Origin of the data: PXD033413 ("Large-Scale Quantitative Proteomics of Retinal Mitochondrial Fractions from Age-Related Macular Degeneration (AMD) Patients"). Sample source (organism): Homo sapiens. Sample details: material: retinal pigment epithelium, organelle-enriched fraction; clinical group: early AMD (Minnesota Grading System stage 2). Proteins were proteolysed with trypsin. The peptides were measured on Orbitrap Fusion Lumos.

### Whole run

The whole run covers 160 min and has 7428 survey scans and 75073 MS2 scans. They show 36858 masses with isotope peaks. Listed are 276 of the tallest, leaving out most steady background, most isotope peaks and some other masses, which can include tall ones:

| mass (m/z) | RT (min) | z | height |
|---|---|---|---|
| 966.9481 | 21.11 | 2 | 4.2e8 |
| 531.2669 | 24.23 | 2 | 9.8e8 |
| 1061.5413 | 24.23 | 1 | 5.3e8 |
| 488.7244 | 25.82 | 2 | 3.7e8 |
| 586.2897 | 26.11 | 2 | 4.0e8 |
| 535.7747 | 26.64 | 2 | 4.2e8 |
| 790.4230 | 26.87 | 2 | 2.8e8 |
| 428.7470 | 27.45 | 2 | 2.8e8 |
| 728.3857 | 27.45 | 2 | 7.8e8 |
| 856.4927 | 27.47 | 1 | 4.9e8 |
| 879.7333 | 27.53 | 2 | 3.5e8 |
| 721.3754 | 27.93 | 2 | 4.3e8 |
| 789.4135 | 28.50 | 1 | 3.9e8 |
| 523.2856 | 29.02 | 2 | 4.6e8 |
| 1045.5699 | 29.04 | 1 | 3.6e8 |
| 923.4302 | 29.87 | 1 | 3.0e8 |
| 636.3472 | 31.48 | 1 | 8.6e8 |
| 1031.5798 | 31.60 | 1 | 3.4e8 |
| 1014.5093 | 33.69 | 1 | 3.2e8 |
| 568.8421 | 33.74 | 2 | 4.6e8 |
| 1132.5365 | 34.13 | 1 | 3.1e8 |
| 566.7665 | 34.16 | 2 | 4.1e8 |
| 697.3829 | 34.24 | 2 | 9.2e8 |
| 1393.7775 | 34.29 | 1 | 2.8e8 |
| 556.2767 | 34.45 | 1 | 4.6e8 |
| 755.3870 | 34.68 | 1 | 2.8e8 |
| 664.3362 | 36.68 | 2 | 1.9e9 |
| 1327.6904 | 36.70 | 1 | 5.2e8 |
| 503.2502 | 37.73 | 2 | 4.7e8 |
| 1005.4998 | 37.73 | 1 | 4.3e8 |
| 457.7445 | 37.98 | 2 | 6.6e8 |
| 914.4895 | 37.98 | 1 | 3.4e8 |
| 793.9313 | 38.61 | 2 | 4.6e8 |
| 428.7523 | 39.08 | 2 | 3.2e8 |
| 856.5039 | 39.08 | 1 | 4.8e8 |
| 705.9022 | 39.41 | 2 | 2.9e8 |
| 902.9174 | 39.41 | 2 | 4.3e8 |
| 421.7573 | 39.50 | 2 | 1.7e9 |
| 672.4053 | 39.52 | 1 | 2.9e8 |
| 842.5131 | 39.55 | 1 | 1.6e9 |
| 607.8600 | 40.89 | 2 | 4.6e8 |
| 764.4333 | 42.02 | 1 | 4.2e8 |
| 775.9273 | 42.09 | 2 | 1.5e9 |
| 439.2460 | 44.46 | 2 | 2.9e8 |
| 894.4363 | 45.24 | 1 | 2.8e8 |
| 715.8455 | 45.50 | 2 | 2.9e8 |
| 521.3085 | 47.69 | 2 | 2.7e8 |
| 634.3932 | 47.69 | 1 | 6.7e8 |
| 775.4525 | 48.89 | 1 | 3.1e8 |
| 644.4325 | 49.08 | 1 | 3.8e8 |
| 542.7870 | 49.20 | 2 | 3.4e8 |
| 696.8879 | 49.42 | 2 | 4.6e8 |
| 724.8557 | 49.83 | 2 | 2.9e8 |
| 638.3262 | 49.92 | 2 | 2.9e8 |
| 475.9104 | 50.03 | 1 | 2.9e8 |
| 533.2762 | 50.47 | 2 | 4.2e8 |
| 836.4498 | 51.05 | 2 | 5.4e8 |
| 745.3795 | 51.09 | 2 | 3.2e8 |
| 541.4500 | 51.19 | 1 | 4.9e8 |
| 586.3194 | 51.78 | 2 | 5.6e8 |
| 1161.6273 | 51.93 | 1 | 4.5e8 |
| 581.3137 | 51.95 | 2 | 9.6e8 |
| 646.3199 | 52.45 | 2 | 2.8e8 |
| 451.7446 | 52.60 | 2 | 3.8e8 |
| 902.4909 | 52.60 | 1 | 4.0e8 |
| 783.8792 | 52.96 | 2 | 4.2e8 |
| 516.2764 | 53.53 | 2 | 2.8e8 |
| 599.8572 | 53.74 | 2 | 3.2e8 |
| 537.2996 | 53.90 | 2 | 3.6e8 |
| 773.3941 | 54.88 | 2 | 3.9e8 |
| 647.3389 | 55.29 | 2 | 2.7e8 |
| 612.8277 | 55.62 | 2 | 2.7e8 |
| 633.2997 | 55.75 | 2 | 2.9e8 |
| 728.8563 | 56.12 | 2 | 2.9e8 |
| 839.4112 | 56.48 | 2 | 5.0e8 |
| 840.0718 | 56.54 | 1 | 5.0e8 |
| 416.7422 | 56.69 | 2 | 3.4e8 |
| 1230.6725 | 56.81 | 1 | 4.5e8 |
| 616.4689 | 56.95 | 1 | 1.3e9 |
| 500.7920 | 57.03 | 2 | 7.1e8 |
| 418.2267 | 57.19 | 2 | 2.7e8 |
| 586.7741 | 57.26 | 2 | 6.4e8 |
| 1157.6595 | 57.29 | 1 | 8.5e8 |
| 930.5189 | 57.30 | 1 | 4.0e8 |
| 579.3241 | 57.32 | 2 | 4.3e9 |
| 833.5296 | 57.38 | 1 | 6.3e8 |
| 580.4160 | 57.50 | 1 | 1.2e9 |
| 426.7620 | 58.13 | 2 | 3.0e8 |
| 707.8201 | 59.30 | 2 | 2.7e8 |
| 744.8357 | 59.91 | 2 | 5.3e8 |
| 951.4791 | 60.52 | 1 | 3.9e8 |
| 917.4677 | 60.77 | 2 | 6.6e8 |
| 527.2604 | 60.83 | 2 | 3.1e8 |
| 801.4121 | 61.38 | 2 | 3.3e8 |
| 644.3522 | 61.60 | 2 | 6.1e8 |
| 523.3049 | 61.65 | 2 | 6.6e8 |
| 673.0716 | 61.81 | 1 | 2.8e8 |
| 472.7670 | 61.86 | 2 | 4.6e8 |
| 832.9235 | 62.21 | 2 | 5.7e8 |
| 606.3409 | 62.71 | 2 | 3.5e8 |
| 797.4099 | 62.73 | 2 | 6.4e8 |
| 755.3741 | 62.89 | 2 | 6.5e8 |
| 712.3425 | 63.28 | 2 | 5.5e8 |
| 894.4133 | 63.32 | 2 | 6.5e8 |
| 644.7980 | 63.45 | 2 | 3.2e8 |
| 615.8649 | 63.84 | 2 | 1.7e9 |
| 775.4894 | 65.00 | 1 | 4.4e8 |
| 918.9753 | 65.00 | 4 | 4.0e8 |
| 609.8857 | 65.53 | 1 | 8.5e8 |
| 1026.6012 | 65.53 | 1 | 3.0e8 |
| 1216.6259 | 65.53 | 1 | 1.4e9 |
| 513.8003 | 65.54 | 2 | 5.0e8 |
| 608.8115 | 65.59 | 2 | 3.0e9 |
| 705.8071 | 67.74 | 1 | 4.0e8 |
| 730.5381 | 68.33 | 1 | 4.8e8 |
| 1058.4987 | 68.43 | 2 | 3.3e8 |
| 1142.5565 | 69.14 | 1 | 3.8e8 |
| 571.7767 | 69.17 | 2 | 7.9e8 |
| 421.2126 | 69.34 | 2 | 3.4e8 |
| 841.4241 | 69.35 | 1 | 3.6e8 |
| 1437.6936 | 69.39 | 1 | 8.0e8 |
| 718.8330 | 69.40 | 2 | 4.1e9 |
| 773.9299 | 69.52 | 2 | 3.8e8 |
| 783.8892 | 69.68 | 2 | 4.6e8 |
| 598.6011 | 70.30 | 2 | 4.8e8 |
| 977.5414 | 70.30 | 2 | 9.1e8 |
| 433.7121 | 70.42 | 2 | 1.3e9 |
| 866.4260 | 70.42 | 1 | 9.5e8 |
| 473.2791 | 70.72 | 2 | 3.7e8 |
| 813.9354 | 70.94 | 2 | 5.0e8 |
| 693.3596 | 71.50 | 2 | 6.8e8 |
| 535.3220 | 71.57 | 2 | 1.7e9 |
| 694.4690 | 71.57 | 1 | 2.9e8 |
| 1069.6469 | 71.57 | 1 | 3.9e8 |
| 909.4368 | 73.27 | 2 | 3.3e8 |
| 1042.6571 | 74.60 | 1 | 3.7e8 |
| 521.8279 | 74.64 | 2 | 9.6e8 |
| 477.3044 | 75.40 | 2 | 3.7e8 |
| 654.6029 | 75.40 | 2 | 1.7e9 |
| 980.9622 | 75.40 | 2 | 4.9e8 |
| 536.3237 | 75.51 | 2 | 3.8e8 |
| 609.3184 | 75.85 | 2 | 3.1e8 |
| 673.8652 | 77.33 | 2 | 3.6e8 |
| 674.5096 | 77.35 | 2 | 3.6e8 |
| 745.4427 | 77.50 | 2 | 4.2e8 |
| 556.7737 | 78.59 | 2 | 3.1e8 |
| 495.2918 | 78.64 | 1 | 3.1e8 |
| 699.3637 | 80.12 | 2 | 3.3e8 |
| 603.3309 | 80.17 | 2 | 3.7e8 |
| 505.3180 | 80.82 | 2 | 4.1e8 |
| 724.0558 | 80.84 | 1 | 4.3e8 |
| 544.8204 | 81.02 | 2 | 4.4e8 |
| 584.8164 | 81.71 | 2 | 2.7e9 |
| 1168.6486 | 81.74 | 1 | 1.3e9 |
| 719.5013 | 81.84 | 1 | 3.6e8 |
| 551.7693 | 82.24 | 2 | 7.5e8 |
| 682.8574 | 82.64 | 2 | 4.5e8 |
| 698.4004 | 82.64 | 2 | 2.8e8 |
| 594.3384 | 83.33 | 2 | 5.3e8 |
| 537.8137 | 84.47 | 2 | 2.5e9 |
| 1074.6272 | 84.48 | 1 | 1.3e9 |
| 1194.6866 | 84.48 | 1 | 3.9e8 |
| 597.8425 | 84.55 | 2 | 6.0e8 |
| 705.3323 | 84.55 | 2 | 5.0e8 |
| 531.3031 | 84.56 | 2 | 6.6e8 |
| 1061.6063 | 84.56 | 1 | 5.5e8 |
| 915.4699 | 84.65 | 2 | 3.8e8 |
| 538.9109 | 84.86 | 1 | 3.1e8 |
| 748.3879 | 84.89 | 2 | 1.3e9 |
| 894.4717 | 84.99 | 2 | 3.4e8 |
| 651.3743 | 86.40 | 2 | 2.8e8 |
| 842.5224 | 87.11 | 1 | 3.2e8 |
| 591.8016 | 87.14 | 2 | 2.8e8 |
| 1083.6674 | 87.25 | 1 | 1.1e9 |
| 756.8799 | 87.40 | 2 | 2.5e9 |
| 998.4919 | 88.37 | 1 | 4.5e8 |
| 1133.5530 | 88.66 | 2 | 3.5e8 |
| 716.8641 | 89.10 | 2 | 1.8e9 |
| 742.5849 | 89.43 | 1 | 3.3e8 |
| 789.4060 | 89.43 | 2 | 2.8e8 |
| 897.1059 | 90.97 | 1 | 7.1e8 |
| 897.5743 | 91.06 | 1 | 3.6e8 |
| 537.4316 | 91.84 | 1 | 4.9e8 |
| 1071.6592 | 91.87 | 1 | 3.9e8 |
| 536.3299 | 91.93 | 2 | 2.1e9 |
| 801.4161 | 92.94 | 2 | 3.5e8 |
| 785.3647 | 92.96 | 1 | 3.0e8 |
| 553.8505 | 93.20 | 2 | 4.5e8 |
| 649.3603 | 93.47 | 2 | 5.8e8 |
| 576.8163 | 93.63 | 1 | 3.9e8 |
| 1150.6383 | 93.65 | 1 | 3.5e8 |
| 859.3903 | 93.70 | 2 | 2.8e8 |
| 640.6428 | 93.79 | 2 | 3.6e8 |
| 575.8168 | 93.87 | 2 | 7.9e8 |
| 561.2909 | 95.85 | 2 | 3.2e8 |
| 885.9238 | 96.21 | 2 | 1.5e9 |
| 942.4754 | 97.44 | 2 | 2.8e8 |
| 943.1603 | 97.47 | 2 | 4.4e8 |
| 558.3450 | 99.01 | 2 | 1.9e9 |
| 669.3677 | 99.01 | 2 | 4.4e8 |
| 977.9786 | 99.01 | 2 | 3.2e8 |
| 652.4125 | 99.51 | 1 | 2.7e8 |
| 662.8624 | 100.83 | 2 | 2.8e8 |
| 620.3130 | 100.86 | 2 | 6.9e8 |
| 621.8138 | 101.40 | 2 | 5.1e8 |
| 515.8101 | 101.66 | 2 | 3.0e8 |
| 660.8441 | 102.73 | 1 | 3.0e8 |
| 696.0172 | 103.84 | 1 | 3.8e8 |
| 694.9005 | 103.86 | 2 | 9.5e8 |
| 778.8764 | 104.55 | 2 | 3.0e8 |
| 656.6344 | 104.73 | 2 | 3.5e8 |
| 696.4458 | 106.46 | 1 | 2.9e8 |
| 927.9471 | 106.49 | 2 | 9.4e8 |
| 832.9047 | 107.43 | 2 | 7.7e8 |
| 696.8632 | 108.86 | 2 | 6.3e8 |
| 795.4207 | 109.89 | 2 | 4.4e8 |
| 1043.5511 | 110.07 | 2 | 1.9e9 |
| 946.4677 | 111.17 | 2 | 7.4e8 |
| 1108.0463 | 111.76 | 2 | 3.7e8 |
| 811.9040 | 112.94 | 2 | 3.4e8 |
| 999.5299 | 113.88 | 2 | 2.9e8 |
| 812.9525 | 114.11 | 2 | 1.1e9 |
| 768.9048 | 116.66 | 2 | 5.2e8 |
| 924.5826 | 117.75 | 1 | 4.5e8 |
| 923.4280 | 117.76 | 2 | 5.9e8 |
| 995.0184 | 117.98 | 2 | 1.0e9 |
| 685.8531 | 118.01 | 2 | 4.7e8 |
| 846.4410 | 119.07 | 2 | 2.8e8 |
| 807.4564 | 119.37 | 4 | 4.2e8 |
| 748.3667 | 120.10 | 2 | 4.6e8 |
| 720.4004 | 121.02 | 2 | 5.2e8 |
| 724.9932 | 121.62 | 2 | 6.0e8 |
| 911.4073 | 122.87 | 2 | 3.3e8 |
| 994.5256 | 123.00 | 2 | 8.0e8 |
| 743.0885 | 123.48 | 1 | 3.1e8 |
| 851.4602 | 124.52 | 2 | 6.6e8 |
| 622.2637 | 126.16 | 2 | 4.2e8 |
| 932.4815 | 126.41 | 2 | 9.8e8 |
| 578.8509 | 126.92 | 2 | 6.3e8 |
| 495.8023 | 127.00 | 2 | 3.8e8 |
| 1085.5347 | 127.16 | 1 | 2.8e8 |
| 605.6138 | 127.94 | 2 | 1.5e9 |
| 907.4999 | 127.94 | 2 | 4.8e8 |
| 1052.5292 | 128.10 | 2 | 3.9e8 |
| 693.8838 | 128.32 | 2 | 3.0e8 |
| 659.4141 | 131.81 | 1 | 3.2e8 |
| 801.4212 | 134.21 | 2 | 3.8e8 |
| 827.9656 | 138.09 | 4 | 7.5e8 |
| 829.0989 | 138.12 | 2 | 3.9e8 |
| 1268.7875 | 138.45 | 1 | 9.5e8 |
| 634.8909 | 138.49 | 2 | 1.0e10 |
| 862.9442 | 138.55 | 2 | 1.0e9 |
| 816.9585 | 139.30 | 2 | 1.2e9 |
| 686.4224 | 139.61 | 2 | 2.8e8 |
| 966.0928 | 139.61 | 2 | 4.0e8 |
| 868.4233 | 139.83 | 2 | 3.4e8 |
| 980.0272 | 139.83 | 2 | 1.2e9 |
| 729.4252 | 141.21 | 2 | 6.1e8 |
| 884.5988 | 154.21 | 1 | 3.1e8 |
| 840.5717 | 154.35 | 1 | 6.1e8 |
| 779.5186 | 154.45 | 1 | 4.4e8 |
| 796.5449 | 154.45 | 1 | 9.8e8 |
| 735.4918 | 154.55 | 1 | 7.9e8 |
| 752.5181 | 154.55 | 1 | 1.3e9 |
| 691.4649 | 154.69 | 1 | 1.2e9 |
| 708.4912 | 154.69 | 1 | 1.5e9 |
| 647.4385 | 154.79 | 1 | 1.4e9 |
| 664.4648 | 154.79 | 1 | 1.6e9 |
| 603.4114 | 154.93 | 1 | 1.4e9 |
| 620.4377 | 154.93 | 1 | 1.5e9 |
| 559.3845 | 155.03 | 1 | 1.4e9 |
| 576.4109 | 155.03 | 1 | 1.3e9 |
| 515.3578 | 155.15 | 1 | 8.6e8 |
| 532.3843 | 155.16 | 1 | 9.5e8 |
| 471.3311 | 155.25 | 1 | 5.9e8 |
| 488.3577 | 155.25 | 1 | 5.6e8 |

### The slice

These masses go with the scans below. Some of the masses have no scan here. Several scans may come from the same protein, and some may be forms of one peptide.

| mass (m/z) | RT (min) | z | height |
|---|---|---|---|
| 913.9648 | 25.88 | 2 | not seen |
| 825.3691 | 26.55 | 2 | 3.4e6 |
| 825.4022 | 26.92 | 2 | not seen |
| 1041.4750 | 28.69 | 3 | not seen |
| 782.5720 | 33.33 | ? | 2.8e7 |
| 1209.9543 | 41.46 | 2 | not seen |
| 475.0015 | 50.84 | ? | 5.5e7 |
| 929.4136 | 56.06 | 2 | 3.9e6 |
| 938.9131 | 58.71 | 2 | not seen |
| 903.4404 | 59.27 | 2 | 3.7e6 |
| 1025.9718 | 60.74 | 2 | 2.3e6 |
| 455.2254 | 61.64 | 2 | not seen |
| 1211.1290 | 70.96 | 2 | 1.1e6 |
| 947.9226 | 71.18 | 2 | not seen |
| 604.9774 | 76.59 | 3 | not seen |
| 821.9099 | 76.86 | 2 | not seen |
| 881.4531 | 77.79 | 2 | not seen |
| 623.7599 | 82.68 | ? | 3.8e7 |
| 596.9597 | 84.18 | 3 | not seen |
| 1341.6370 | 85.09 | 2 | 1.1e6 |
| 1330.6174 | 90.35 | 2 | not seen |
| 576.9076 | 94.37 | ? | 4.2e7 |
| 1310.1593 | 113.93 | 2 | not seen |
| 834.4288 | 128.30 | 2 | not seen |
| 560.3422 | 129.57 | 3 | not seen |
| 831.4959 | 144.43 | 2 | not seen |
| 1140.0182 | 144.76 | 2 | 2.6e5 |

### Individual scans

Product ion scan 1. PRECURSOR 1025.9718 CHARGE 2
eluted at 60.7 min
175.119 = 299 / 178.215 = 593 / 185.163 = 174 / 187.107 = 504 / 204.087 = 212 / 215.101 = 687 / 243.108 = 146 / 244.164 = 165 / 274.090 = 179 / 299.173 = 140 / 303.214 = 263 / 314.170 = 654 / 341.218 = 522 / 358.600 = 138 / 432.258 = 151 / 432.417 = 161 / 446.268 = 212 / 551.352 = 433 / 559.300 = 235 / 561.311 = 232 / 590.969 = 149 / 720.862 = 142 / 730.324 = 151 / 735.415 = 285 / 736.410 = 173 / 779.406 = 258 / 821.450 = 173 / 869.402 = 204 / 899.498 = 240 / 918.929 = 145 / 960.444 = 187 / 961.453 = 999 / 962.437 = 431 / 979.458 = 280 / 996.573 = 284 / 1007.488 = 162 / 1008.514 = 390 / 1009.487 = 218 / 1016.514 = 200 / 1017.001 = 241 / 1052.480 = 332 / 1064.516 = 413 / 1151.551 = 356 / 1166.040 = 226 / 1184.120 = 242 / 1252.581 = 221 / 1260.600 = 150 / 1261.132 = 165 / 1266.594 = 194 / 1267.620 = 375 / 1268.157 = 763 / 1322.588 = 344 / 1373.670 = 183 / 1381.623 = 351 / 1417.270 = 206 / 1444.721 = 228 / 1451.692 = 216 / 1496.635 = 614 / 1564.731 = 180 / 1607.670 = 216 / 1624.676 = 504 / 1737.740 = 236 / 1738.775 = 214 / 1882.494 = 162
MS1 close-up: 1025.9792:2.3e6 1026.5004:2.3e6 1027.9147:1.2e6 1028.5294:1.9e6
Labelled peaks: b2 215.101, b3 314.170, y12 1496.635, VIQ internal 341.218, y13 1624.676, a2 187.107, y9 1151.551, y11 1381.623, y8 1052.480, y1 175.119, y2 303.214, y13-NH3 1607.670, y14++ 869.402, y10 1266.594, y3 432.258, y15++ 918.929
Candidate sequences:
  DVVIQDDDVEC(cam)TMVEKR, 99%
Source protein: Protein kinase C beta type (PRKCB, P05771) (or a close relative)

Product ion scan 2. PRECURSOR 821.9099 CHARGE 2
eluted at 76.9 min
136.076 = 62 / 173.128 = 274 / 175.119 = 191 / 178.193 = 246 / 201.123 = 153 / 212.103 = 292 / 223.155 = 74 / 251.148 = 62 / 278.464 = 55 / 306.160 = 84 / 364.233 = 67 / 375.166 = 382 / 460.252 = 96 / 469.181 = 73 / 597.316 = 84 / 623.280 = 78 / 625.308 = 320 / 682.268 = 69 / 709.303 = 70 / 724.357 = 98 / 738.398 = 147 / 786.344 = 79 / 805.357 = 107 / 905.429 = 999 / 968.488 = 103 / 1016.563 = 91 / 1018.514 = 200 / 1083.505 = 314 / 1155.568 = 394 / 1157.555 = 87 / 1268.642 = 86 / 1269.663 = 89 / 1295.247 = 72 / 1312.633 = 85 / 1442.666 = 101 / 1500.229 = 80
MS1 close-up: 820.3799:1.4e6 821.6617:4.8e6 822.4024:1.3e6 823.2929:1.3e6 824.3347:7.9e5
Labelled peaks: y7 905.429, y9 1155.568, b3 375.166, b5 625.308, b2 212.103, y8 1018.514, y1 175.119, b6 738.398, y10 1268.642, a5 597.316, LH-CO internal 223.155, y5 709.303, LHI internal 364.233, imm(Y) 136.076, LH internal 251.148
Candidate sequences:
  PNYLHIPVNC(cam)PYR, 99%
Source protein: Catalase (CAT, P04040)

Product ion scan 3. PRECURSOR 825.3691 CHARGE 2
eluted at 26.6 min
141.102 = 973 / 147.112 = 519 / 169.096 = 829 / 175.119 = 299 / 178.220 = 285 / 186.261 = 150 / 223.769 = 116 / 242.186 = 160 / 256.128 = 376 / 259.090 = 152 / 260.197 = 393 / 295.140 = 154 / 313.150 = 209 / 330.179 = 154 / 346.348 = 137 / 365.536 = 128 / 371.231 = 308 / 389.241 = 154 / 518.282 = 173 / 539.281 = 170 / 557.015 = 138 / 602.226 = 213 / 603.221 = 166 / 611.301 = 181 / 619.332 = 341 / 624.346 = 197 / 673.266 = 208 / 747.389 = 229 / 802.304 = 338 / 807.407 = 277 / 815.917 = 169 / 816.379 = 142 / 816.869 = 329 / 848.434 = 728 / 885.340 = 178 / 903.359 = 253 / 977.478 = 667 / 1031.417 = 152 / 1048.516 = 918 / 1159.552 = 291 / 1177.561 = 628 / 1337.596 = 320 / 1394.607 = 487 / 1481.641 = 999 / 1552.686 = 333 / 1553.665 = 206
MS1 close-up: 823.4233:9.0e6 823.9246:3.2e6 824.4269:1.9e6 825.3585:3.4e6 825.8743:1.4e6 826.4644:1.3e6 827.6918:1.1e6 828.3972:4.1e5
Labelled peaks: y13 1481.641, a2 141.102, y9 1048.516, b2 169.096, y7 848.434, y8 977.478, y10 1177.561, y1 147.112, y12 1394.607, y2 260.197, b3 256.128, y5 619.332, b8 802.304, y14 1552.686, precursor-NH3++ 816.869, y11 1337.596, y3-H2O 371.231, y10-H2O 1159.552, b9 903.359, y6 747.389, b6 602.226, b4 313.150, b7 673.266, b9-H2O 885.340, y4 518.282, y2-H2O 242.186, y3 389.241, b4-H2O 295.140, b10 1031.417
Candidate sequences:
  PASGC(cam)EAETQTEELK, 99%
Source protein: Cation-independent mannose-6-phosphate receptor (IGF2R, P11717)

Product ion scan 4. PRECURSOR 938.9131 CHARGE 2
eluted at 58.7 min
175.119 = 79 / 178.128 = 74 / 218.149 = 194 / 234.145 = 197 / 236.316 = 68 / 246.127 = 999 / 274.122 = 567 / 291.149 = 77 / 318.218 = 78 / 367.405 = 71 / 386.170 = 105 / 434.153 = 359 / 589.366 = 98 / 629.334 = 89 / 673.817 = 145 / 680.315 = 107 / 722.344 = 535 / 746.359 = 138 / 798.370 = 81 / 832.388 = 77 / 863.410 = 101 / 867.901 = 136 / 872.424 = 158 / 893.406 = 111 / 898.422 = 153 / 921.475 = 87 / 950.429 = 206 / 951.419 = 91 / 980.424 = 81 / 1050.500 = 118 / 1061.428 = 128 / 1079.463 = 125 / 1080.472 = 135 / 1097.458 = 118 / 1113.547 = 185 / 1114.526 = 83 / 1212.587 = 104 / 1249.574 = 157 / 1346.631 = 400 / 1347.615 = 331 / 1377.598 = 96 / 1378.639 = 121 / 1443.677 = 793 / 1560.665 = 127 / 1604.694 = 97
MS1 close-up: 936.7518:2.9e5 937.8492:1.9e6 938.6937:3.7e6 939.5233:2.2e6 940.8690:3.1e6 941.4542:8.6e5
Labelled peaks: a2 246.127, y13 1443.677, b2 274.122, y13++ 722.344, y12 1346.631, b3 434.153, y8 950.429, y2 234.145, y11 1249.574, y12++ 673.817, y6-H2O 746.359, y9 iso1 1080.472, y9 1079.463, y7 893.406, b7 798.370
Candidate sequences:
  C(cam)IC(cam)PPGLEGEQC(cam)EISK, 99%
Source protein: Wnt inhibitory factor 1 (WIF1, Q9Y5W5)

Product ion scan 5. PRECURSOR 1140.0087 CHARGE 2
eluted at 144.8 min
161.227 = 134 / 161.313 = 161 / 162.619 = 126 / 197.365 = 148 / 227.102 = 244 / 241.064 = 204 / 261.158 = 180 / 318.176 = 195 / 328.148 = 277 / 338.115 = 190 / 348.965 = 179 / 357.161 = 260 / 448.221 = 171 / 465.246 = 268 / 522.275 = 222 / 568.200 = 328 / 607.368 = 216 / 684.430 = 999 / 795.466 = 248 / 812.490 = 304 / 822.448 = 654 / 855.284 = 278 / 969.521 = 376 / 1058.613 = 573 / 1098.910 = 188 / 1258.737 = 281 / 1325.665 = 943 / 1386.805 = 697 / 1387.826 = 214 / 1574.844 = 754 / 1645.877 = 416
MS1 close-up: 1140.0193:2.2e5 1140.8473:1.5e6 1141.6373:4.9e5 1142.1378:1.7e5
Labelled peaks: y11 1325.665, y7 822.448, y8 969.521, b5 568.200, b8 855.284, PET internal 328.148, y4 465.246, b2 241.064, y3 318.176, b3 338.115, y4-NH3 448.221
Candidate sequences:
  C(pyrocam)PPETDDGVPC(cam)VFPFIFNGK, 40%
  other, 60%
Source protein: Cation-independent mannose-6-phosphate receptor (IGF2R, P11717), if the peptide is right

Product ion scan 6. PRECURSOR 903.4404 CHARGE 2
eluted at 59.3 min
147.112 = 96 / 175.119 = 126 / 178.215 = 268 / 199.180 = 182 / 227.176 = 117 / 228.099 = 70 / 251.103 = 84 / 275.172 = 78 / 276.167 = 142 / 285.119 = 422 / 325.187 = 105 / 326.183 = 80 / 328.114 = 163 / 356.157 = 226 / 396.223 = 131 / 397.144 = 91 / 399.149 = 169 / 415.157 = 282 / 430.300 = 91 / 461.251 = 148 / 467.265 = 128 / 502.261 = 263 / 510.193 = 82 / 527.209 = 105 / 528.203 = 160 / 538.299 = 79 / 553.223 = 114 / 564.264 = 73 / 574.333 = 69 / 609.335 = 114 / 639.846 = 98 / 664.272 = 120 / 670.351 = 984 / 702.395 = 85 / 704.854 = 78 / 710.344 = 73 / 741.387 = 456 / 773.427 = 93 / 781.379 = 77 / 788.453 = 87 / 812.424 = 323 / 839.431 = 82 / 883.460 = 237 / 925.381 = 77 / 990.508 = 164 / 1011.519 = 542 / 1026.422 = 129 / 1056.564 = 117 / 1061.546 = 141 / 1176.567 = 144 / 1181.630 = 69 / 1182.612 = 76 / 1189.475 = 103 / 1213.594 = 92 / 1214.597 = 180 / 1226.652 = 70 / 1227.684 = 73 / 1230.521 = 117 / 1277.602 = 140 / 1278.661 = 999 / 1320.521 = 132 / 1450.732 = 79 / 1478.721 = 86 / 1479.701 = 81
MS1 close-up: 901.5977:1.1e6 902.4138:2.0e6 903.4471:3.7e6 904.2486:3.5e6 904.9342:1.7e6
Labelled peaks: y6 670.351, y11 1011.519, y7 741.387, b4 285.119, y8 812.424, y4 502.261, y9 883.460, b5 356.157, b7 528.203, y2 276.167, PGLGA internal 396.223, y1 175.119, b9-H2O 664.272, PGLG internal 325.187, y14++ 639.846, b7-H2O 510.193, y16 1450.732, y18-NH3++ 781.379, b3 228.099, y13 1181.630
Candidate sequences:
  (ac)-AGGGAGDPGLGAAAAPAPETR, 99%
Source protein: Ras-related protein Rab-32 (RAB32, Q13637)
Likely interfering peptide: LITSNTDASDGDSVALVK, charge 2, m/z 903.46; its peaks: y1 147.112, b2 227.176, y4 430.300, y8 788.453, y10 990.508, y11 1061.546, y12 1176.567

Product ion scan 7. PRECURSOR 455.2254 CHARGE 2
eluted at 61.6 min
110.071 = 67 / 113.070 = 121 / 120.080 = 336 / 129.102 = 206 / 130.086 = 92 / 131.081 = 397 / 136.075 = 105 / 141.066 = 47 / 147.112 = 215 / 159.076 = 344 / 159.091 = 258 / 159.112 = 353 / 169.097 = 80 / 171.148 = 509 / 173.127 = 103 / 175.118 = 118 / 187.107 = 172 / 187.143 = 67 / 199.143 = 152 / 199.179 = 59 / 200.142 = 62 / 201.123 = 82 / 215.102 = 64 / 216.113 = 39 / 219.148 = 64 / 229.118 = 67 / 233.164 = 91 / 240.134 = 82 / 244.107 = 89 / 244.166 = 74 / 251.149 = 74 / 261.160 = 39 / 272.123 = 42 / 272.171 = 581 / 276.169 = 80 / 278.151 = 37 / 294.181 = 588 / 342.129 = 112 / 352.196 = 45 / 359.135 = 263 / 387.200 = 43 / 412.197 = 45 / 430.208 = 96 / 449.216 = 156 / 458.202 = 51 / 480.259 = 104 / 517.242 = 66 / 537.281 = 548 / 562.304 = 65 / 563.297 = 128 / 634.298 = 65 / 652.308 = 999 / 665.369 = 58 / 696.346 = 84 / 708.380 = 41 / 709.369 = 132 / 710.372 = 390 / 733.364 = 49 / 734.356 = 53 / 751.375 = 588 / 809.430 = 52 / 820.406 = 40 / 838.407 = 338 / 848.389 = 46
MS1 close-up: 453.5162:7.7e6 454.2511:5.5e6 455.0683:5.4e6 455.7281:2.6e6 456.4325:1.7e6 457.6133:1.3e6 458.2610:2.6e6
Labelled peaks: y5 652.308, y6 751.375, y2 294.181, y4 537.281, a2 131.081, SV-CO internal 159.112, b2 159.076, y7 838.407, imm(F) 120.080, DGW internal 359.135, imm(W) 159.091, y1 147.112, y1-H2O 129.102, SV internal 187.107, y3 480.259, y1-NH3 130.086, GW internal 244.107, b3-H2O 240.134, y2-H2O 276.169, SV-H2O internal 169.097, y5-H2O 634.298, VD internal 215.102, VDGW internal 458.202, y6-H2O 733.364, b2-H2O 141.066, VDG internal 272.123, GW-CO internal 216.113
Candidate sequences:
  ASVDGWFK, 99%
Source protein: Protein kinase C beta type (PRKCB, P05771)

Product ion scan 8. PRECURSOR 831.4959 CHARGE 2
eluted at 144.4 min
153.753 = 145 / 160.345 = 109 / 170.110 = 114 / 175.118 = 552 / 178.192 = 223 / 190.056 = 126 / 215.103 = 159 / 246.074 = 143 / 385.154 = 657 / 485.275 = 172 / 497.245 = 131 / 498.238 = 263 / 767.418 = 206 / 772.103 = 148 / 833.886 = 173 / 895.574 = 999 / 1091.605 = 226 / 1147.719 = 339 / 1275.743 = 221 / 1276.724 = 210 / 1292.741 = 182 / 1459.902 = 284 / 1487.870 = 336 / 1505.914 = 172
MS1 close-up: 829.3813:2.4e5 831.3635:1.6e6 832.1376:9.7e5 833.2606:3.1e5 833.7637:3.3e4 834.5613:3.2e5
Labelled peaks: y9 895.574, b3 385.154, y1 175.118, y11-NH3 1147.719, b14 1487.870, b4 498.238, b10 1091.605, b12 1275.743, b6 767.418
Candidate sequences:
  C(cam)LQ(-nh3)LLRPGGILAVLR, 40%
  other, 60%
Source protein: Catechol O-methyltransferase domain-containing protein 1 (COMTD1, Q86VU5), if the peptide is right

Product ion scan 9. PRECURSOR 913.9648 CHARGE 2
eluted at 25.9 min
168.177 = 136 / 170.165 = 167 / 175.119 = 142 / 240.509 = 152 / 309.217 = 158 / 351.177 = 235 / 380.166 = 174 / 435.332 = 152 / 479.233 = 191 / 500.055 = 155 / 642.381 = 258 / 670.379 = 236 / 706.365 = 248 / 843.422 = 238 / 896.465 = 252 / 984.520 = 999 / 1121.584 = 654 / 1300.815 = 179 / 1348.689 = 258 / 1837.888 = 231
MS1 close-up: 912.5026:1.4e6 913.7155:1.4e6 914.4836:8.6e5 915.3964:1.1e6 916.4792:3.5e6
Labelled peaks: y8 984.520, y9 1121.584, y11 1348.689, b6 706.365, b7 843.422, b3 351.177, b4 479.233, HQN internal 380.166, y1 175.119
Candidate sequences:
  NVHQNIHPENQELVR, 90%
Source protein: E3 ubiquitin-protein ligase RNF170 (RNF170, Q96K19)

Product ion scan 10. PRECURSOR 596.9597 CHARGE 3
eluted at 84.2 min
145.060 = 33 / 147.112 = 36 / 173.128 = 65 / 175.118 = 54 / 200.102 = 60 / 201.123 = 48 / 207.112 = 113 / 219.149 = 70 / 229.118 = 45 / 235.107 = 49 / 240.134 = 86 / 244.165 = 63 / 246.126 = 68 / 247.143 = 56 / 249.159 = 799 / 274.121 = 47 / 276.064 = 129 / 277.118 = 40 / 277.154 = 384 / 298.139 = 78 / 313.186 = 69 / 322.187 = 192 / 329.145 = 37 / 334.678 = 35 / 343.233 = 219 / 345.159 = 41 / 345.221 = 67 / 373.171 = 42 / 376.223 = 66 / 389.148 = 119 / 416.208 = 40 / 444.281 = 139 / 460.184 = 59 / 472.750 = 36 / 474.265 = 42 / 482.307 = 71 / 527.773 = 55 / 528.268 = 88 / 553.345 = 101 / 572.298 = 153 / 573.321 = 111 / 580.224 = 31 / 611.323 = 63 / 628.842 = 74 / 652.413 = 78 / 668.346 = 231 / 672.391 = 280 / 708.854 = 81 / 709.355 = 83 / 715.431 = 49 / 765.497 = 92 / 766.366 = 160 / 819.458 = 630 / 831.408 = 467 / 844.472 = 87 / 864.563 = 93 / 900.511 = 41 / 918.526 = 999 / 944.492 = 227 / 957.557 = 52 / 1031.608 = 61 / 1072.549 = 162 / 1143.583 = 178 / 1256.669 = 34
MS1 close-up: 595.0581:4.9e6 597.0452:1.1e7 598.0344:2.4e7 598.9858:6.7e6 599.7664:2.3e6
Labelled peaks: y7 831.408, y6 668.346, y8 944.492, y10 1143.583, y9 1072.549, y13++ 766.366, y10++ 572.298, LDC(cam) internal 389.148, y9-NH3++ 528.268, b3-H2O 240.134, y12++ iso1 709.355, y12++ 708.854, y11++ 628.842, LAQ internal 313.186, y3 345.221, y5 611.323, DC(cam)LA internal 460.184, y9-H2O++ 527.773, y1 175.118, y4 474.265, b4 373.171, C(cam)LA internal 345.159, y7++ 416.208, y8++ 472.750, y6++ 334.678, y11 1256.669, b2 145.060
Candidate sequences:
  GSLDC(cam)LAQIYGHEGLR, 99%
Source protein: Mitochondrial basic amino acids transporter (SLC25A29, Q8N8R3)

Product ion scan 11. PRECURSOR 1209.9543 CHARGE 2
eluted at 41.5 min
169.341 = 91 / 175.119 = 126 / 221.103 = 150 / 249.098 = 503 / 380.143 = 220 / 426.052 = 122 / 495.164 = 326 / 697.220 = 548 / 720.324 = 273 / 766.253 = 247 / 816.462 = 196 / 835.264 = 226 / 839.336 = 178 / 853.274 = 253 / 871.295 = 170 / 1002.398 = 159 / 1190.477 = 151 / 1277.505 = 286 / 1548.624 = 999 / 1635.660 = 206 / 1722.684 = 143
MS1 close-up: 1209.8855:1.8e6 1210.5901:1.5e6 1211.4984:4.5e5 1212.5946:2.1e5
Labelled peaks: y13 1548.624, b6 697.220, b2 249.098, b4 495.164, y10 1277.505, b8-H2O 853.274, b7-H2O 766.253, b3 380.143, y14 1635.660, y6 839.336, b8 871.295, y7 1002.398, y9 1190.477, a2 221.103, y15 1722.684, y1 175.119
Candidate sequences:
  (pyro)-QHMDSDSSPSSSSTYC(cam)NQMMR, 99%
Source protein: Ribonuclease pancreatic (RNASE1, P07998)

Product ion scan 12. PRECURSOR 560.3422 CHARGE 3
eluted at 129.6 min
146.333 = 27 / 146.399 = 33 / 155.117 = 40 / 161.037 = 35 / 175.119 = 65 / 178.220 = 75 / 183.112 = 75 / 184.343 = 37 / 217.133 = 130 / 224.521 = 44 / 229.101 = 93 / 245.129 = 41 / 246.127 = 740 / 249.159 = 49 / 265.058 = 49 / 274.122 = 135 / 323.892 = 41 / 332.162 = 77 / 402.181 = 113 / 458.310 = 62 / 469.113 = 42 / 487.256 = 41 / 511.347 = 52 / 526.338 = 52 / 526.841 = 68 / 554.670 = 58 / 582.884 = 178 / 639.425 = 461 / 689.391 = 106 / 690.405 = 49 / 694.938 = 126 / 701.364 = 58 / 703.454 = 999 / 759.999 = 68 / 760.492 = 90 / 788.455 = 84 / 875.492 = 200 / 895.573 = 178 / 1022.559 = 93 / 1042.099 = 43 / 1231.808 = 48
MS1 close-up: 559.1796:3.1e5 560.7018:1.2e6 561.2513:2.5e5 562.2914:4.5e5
Labelled peaks: y13++ 703.454, a2 246.127, y12++ 639.425, y11++ 582.884, y9 895.573, b2 274.122, y13-NH3++ 694.938, b3 402.181, y10++ iso1 526.841, y14++ 759.999, y1 175.119, y4 458.310, precursor-NH3+++ 554.670, y10++ 526.338
Candidate sequences:
  C(cam)LQLLRPGGILAVLR, 99%
Source protein: Catechol O-methyltransferase domain-containing protein 1 (COMTD1, Q86VU5)

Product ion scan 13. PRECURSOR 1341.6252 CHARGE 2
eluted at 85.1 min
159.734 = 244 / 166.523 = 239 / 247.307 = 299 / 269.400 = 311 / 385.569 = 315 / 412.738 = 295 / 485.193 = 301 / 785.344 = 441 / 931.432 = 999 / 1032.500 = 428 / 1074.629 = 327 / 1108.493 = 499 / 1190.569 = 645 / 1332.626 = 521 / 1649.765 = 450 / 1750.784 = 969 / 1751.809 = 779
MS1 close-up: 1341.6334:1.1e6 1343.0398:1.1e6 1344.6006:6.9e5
Labelled peaks: nothing assigned
Candidate sequences: none found

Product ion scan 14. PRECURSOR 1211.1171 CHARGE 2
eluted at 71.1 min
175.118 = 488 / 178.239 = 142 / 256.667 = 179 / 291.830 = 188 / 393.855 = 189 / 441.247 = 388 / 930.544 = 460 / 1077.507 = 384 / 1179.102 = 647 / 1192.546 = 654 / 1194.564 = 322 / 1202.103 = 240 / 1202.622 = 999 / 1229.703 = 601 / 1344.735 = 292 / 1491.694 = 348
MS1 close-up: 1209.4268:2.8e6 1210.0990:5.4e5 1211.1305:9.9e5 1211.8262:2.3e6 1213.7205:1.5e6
Labelled peaks: precursor-NH3++ 1202.622, b11 1192.546, y11 1229.703, y1 175.118, y8 930.544, y4-NH3 441.247, b10 1077.507, b14 1491.694, y12 1344.735, precursor-H2O++ 1202.103
Candidate sequences:
  MNLGVGAYRDDNGKPYVLPSVR, 60%
  other, 40%
Source protein: Aspartate aminotransferase, mitochondrial (GOT2, P00505), if the peptide is right

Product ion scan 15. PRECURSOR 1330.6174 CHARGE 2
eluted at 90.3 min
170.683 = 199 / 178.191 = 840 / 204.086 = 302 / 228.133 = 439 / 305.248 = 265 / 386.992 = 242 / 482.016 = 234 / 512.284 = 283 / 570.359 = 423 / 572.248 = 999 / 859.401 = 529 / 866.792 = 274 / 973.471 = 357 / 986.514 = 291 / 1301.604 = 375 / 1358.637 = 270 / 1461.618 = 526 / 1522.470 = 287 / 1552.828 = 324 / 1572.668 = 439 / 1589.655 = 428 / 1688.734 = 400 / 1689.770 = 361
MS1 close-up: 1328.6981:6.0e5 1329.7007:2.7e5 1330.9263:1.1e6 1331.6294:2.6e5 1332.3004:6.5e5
Labelled peaks: b8 859.401, y13 1461.618, b2 228.133, y14-NH3 1572.668, y14 1589.655, y15 1688.734, y12 1301.604, y8 973.471, y4 512.284
Candidate sequences:
  INIC(cam)GSVDIVQC(cam)GPSSAVC(cam)MHDLK, 90%
Source protein: Cation-independent mannose-6-phosphate receptor (IGF2R, P11717)

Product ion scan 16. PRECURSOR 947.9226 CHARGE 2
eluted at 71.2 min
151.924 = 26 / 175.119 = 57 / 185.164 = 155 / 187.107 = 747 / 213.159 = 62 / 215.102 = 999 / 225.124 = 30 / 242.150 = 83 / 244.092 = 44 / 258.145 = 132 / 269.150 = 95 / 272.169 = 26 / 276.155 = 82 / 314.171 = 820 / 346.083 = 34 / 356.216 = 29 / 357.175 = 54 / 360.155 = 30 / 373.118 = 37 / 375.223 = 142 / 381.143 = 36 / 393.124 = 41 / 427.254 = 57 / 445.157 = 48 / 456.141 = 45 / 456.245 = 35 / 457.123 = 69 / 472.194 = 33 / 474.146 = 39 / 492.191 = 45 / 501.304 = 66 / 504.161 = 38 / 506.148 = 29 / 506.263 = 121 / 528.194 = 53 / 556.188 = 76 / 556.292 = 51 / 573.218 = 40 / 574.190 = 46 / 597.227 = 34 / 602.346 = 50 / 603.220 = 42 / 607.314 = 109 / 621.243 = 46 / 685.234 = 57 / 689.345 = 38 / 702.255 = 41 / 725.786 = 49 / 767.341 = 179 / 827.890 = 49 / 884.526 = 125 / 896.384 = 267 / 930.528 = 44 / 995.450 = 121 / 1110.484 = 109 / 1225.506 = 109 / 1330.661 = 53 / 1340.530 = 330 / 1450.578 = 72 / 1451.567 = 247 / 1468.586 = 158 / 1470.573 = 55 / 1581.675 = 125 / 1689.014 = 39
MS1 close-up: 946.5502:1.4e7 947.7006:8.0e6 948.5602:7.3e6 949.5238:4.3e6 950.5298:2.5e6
Against scan 1, the neutral mass is about 156.10 Da lighter. The peaks in common include that scan's b2 and b3. Shifted by that mass: that scan's y3 to 276.155 (y2 here), y8 to 896.384 (y7 here), y9 to 995.450 (y8 here), y10 to 1110.484 (y9 here), y11 to 1225.506 (y10 here).
Labelled peaks: b2 215.102, b3 314.171, a2 187.107, y11 1340.530, y7 896.384, y12-NH3 1451.567, y6 767.341, y12 1468.586, VI-CO internal 185.164, y3 375.223, y2-H2O 258.145, y13 1581.675, y8 995.450, y4 506.263, y5 607.314, y9 1110.484, y10 1225.506, IQ internal 242.150, y2 276.155, y12-H2O 1450.578, VI internal 213.159, b4 427.254, IQD internal 357.175, DDDV internal 445.157, C(cam)TMV internal 492.191, QD internal 244.092, C(cam)TM internal 393.124, QDDD internal 474.146, VIQD internal 456.245, MVE internal 360.155
Candidate sequences:
  DVVIQDDDVEC(cam)TMVEK, 99%
Source protein: Protein kinase C beta type (PRKCB, P05771) (or a close relative)

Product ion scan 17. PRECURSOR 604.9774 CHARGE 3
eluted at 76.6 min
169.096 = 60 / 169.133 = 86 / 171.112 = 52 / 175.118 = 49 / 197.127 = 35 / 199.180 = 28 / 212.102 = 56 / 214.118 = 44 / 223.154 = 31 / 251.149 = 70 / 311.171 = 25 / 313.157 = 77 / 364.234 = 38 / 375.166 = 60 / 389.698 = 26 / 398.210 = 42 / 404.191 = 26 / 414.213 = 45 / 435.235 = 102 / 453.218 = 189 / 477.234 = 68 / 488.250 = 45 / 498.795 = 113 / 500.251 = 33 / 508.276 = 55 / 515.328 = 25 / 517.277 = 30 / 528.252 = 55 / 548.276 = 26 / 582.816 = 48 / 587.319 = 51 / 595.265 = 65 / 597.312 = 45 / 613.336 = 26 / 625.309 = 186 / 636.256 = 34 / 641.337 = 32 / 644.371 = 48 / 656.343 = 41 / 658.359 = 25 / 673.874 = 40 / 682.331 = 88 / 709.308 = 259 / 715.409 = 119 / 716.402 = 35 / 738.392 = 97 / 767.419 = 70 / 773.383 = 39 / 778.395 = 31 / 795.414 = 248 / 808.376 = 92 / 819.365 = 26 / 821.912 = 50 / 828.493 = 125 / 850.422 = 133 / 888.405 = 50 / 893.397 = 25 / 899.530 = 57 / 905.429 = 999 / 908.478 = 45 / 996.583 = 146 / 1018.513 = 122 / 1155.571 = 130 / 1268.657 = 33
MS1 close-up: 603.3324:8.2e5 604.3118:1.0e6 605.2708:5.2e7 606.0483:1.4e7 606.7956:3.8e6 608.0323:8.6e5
Compared with scan 2, the neutral mass is about 170.11 Da heavier. Recurring here: that scan's y1, y5, y7, y8, y9 and y10. Moved by the same mass: that scan's b5 to 795.414 (b7 here).
Labelled peaks: y7 905.429, y5 709.308, b7 795.414, y7++ 453.218, PNYLH internal 625.309, y14++ 850.422, y9 1155.571, y8 1018.513, y3 435.235, PNYLHI internal 738.392, y6 808.376, PV-CO internal 169.133, a7 767.419, LH internal 251.149, y4 595.265, PNY internal 375.166, PN internal 212.102, b2 171.112, y7-NH3 888.405, y13++ 821.912, y1 175.118, YLH internal 414.213, PNYL internal 488.250, VN internal 214.118, b7++ 398.210, y12++ 773.383, LHI internal 364.234, PV internal 197.127, y10 1268.657, LH-CO internal 223.154, b7-NH3 778.395, y13+++ 548.276, b7-NH3++ 389.698, PVN internal 311.171, b6 658.359
Candidate sequences:
  LGPNYLHIPVNC(cam)PYR, 99%
Source protein: Catalase (CAT, P04040)

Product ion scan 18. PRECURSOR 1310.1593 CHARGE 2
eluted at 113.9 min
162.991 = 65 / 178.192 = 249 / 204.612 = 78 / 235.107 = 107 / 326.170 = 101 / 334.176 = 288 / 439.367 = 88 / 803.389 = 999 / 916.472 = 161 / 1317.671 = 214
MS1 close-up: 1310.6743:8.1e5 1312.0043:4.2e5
Labelled peaks: y7 803.389, b3 334.176, y12 1317.671, y8 916.472, b2 235.107, PVE internal 326.170
Candidate sequences:
  SFVLPVESTQDVSSQVIPESSEVR, 60%
  other, 40%
Source protein: Beta/gamma crystallin domain-containing protein 1 (CRYBG1, Q9Y4K1), if the peptide is right

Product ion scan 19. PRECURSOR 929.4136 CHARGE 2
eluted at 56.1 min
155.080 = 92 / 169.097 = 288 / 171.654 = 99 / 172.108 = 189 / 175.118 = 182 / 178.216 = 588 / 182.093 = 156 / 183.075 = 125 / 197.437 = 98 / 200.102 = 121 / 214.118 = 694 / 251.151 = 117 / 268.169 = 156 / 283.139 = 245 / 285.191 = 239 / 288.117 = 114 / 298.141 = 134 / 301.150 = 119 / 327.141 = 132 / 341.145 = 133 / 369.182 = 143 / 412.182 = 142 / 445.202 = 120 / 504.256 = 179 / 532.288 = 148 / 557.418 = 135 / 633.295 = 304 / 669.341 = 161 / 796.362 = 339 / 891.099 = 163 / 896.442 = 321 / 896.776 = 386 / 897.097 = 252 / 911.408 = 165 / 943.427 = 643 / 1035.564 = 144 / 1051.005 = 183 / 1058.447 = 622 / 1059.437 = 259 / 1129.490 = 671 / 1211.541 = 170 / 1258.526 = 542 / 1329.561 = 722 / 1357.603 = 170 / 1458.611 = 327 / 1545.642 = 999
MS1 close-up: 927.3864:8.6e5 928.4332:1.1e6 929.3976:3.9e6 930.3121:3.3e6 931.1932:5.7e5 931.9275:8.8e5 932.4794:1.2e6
Labelled peaks: y13 1545.642, y11 1329.561, b3 214.118, y9 1129.490, y7 943.427, y8 1058.447, y10 1258.526, y6 796.362, y12 1458.611, y5 633.295, y1 175.118, y4 504.256, SEA internal 288.117
Candidate sequences:
  AAAVSEAEADFYEQNSR, 99%
Source protein: Alpha-N-acetylglucosaminidase (NAGLU, P54802)

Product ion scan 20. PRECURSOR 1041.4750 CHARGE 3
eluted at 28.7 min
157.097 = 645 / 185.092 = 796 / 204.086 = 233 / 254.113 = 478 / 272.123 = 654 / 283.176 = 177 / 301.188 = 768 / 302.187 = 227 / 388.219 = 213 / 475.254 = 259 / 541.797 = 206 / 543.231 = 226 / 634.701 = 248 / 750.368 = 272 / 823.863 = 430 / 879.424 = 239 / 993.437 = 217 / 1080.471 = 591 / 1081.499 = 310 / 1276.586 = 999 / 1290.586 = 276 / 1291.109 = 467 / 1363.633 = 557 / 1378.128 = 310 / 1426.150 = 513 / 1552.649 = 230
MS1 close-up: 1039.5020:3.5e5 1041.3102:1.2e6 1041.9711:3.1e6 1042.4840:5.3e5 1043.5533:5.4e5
Labelled peaks: y13 1276.586, b2 185.092, y3 301.188, b3 272.123, a2 157.097, y11 1080.471, y14 1363.633, y29++ 1426.150, b3-H2O 254.113, b17++ 823.863, y26++ 1290.586, y8 750.368, y5 475.254, b6 543.231, y10 993.437, y4 388.219, y3-H2O 283.176
Candidate sequences:
  SPSPSSPAAVN(deam)HHSSSDISPVSNESTSSSPGK, 75%
  other, 25%
Source protein: Peroxisomal membrane protein PEX14 (PEX14, O75381), if the peptide is right

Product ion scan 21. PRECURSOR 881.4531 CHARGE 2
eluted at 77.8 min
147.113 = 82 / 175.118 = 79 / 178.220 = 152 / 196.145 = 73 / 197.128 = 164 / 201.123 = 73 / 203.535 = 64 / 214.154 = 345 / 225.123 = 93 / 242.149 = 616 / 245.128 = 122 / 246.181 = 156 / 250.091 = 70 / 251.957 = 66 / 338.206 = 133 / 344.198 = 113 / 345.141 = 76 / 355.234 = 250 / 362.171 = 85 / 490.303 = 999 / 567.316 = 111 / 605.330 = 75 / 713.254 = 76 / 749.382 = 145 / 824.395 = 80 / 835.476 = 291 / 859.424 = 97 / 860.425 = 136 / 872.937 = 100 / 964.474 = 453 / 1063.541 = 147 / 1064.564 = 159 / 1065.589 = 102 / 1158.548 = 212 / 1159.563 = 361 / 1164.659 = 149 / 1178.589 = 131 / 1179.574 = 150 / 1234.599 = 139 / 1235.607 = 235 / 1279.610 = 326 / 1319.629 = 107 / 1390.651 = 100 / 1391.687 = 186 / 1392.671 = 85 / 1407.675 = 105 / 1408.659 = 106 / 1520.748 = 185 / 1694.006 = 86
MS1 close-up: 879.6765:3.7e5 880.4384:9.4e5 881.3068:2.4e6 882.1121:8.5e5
Labelled peaks: y4 490.303, b2 242.149, y9 964.474, a2 214.154, y12 1279.610, b3 355.234, y14 1520.748, y2 246.181, y10 1063.541, y7 749.382, b3-NH3 338.206, PF internal 245.128, PFV internal 344.198, b5-NH3 567.316, y13 1407.675, y13-NH3 1390.651, precursor-NH3++ 872.937, y8-H2O 859.424, b2-NH3 225.123, y1 147.113, QTD internal 345.141, y5 605.330
Candidate sequences:
  QLLQTDVSQGSDPFVK, 99%
Source protein: Synaptotagmin-17 (SYT17, Q9BSW7)

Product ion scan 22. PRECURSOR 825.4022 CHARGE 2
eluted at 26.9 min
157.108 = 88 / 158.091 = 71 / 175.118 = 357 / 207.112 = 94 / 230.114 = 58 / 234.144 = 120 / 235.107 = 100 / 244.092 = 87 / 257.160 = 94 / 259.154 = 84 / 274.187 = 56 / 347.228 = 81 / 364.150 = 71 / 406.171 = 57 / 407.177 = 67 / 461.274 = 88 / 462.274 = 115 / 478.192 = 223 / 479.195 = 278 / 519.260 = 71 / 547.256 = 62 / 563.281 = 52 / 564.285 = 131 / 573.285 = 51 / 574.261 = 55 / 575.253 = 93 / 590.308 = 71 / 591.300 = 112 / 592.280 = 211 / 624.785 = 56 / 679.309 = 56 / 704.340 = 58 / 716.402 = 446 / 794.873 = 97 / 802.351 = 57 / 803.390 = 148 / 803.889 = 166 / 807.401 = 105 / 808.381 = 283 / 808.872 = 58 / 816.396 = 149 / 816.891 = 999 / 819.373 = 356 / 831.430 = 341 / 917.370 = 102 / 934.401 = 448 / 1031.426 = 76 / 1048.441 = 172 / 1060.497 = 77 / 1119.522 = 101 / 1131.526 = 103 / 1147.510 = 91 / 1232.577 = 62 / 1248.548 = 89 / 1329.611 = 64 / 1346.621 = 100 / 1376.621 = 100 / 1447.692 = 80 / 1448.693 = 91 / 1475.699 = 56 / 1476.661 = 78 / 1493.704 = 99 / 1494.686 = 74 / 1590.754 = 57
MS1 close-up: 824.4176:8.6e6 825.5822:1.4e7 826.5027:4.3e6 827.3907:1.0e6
Labelled peaks: precursor-NH3++ 816.891, b8 934.401, y6 716.402, y1 175.118, b7 819.373, y7 831.430, b9 1048.441, precursor-H2O++ 816.396, y10 1131.526, b8-NH3 917.370, a10 1119.522, b12 1376.621, y12 1346.621, y13 1493.704, y2-NH3 257.160, b10 1147.510, a13 iso1 1448.693, b11 1248.548, y1-H2O 157.108, a13 1447.692, y13-NH3 1476.661, y9 1060.497, b9-NH3 1031.426, b5 590.308, b4 519.260, y1-NH3 158.091, y12-NH3 1329.611, y11 1232.577, b6 704.340, TQ internal 230.114, b7-NH3 802.351, b11++ 624.785, y2 274.187, b13 1475.699, b10++ 574.261, b5-NH3 573.285
Candidate sequences:
  RFNTANDDNVTQVR, 99%
Source protein: Catalase (CAT, P04040)

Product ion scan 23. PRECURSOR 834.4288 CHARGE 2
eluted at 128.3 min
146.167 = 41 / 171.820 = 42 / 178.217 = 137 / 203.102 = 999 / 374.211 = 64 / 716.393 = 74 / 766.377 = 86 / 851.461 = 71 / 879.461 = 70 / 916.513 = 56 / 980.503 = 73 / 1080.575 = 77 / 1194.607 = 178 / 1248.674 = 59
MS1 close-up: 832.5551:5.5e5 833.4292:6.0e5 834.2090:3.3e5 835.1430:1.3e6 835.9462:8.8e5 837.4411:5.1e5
Labelled peaks: y2 203.102, b10 1194.607, b6 766.377, b8 980.503, a7 851.461, b7 879.461, b3 374.211
Candidate sequences:
  YPLYTQITVDIGTPS, 90%
Source protein: Beta-1,4-galactosyltransferase 1 (B4GALT1, P15291)

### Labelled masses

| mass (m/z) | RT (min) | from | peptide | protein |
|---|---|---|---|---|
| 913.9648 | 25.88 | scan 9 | NVHQNIHPENQELVR | RNF170 |
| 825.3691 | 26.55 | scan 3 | PASGC(cam)EAETQTEELK | IGF2R |
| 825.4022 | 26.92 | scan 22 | RFNTANDDNVTQVR | CAT |
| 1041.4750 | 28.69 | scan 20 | SPSPSSPAAVN(deam)HHSSSDISPVSNESTSSSPGK (uncertain) | PEX14, if the peptide is right |
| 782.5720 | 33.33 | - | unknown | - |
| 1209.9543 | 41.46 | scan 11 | (pyro)-QHMDSDSSPSSSSTYC(cam)NQMMR | RNASE1 |
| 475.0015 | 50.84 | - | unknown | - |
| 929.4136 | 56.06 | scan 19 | AAAVSEAEADFYEQNSR | NAGLU |
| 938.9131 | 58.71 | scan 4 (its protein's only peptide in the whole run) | C(cam)IC(cam)PPGLEGEQC(cam)EISK | WIF1 (rests on one peptide) |
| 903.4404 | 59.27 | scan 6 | (ac)-AGGGAGDPGLGAAAAPAPETR | RAB32 |
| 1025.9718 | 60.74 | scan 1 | DVVIQDDDVEC(cam)TMVEKR | PRKCB (or a close relative) |
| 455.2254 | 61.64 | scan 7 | ASVDGWFK | PRKCB |
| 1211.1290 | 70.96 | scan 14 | MNLGVGAYRDDNGKPYVLPSVR (uncertain) | GOT2, if the peptide is right |
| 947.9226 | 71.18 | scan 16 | DVVIQDDDVEC(cam)TMVEK | PRKCB (or a close relative) |
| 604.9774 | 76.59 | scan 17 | LGPNYLHIPVNC(cam)PYR | CAT |
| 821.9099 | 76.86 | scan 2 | PNYLHIPVNC(cam)PYR | CAT |
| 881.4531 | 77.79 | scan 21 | QLLQTDVSQGSDPFVK | SYT17 |
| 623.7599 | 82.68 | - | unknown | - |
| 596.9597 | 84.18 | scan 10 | GSLDC(cam)LAQIYGHEGLR | SLC25A29 |
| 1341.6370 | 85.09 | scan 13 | unknown | - |
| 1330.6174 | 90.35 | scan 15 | INIC(cam)GSVDIVQC(cam)GPSSAVC(cam)MHDLK | IGF2R |
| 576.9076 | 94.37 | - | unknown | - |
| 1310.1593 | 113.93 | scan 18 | SFVLPVESTQDVSSQVIPESSEVR (uncertain) | CRYBG1, if the peptide is right |
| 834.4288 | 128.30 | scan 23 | YPLYTQITVDIGTPS | B4GALT1 |
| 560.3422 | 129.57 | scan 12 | C(cam)LQLLRPGGILAVLR | COMTD1 |
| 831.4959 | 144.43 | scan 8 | C(cam)LQ(-nh3)LLRPGGILAVLR (only a guess) | COMTD1, if the peptide is right |
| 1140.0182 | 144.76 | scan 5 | C(pyrocam)PPETDDGVPC(cam)VFPFIFNGK (only a guess) | IGF2R, if the peptide is right |

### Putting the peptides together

- Scans 1, 7 and 16: 3 peptides of Protein kinase C beta type (PRKCB, P05771). These scans cover residues 269-276 and 376-392 of its 671 residues. 2 of the peptides could also come from a close relative.
- Scans 2, 17 and 22: 3 peptides of Catalase (CAT, P04040). These scans cover residues 366-380 and 431-444 of its 527 residues.
- Scans 3 and 15: 2 peptides of Cation-independent mannose-6-phosphate receptor (IGF2R, P11717). These scans cover residues 66-89 and 983-997 of its 2491 residues. Scan 5 may belong here too.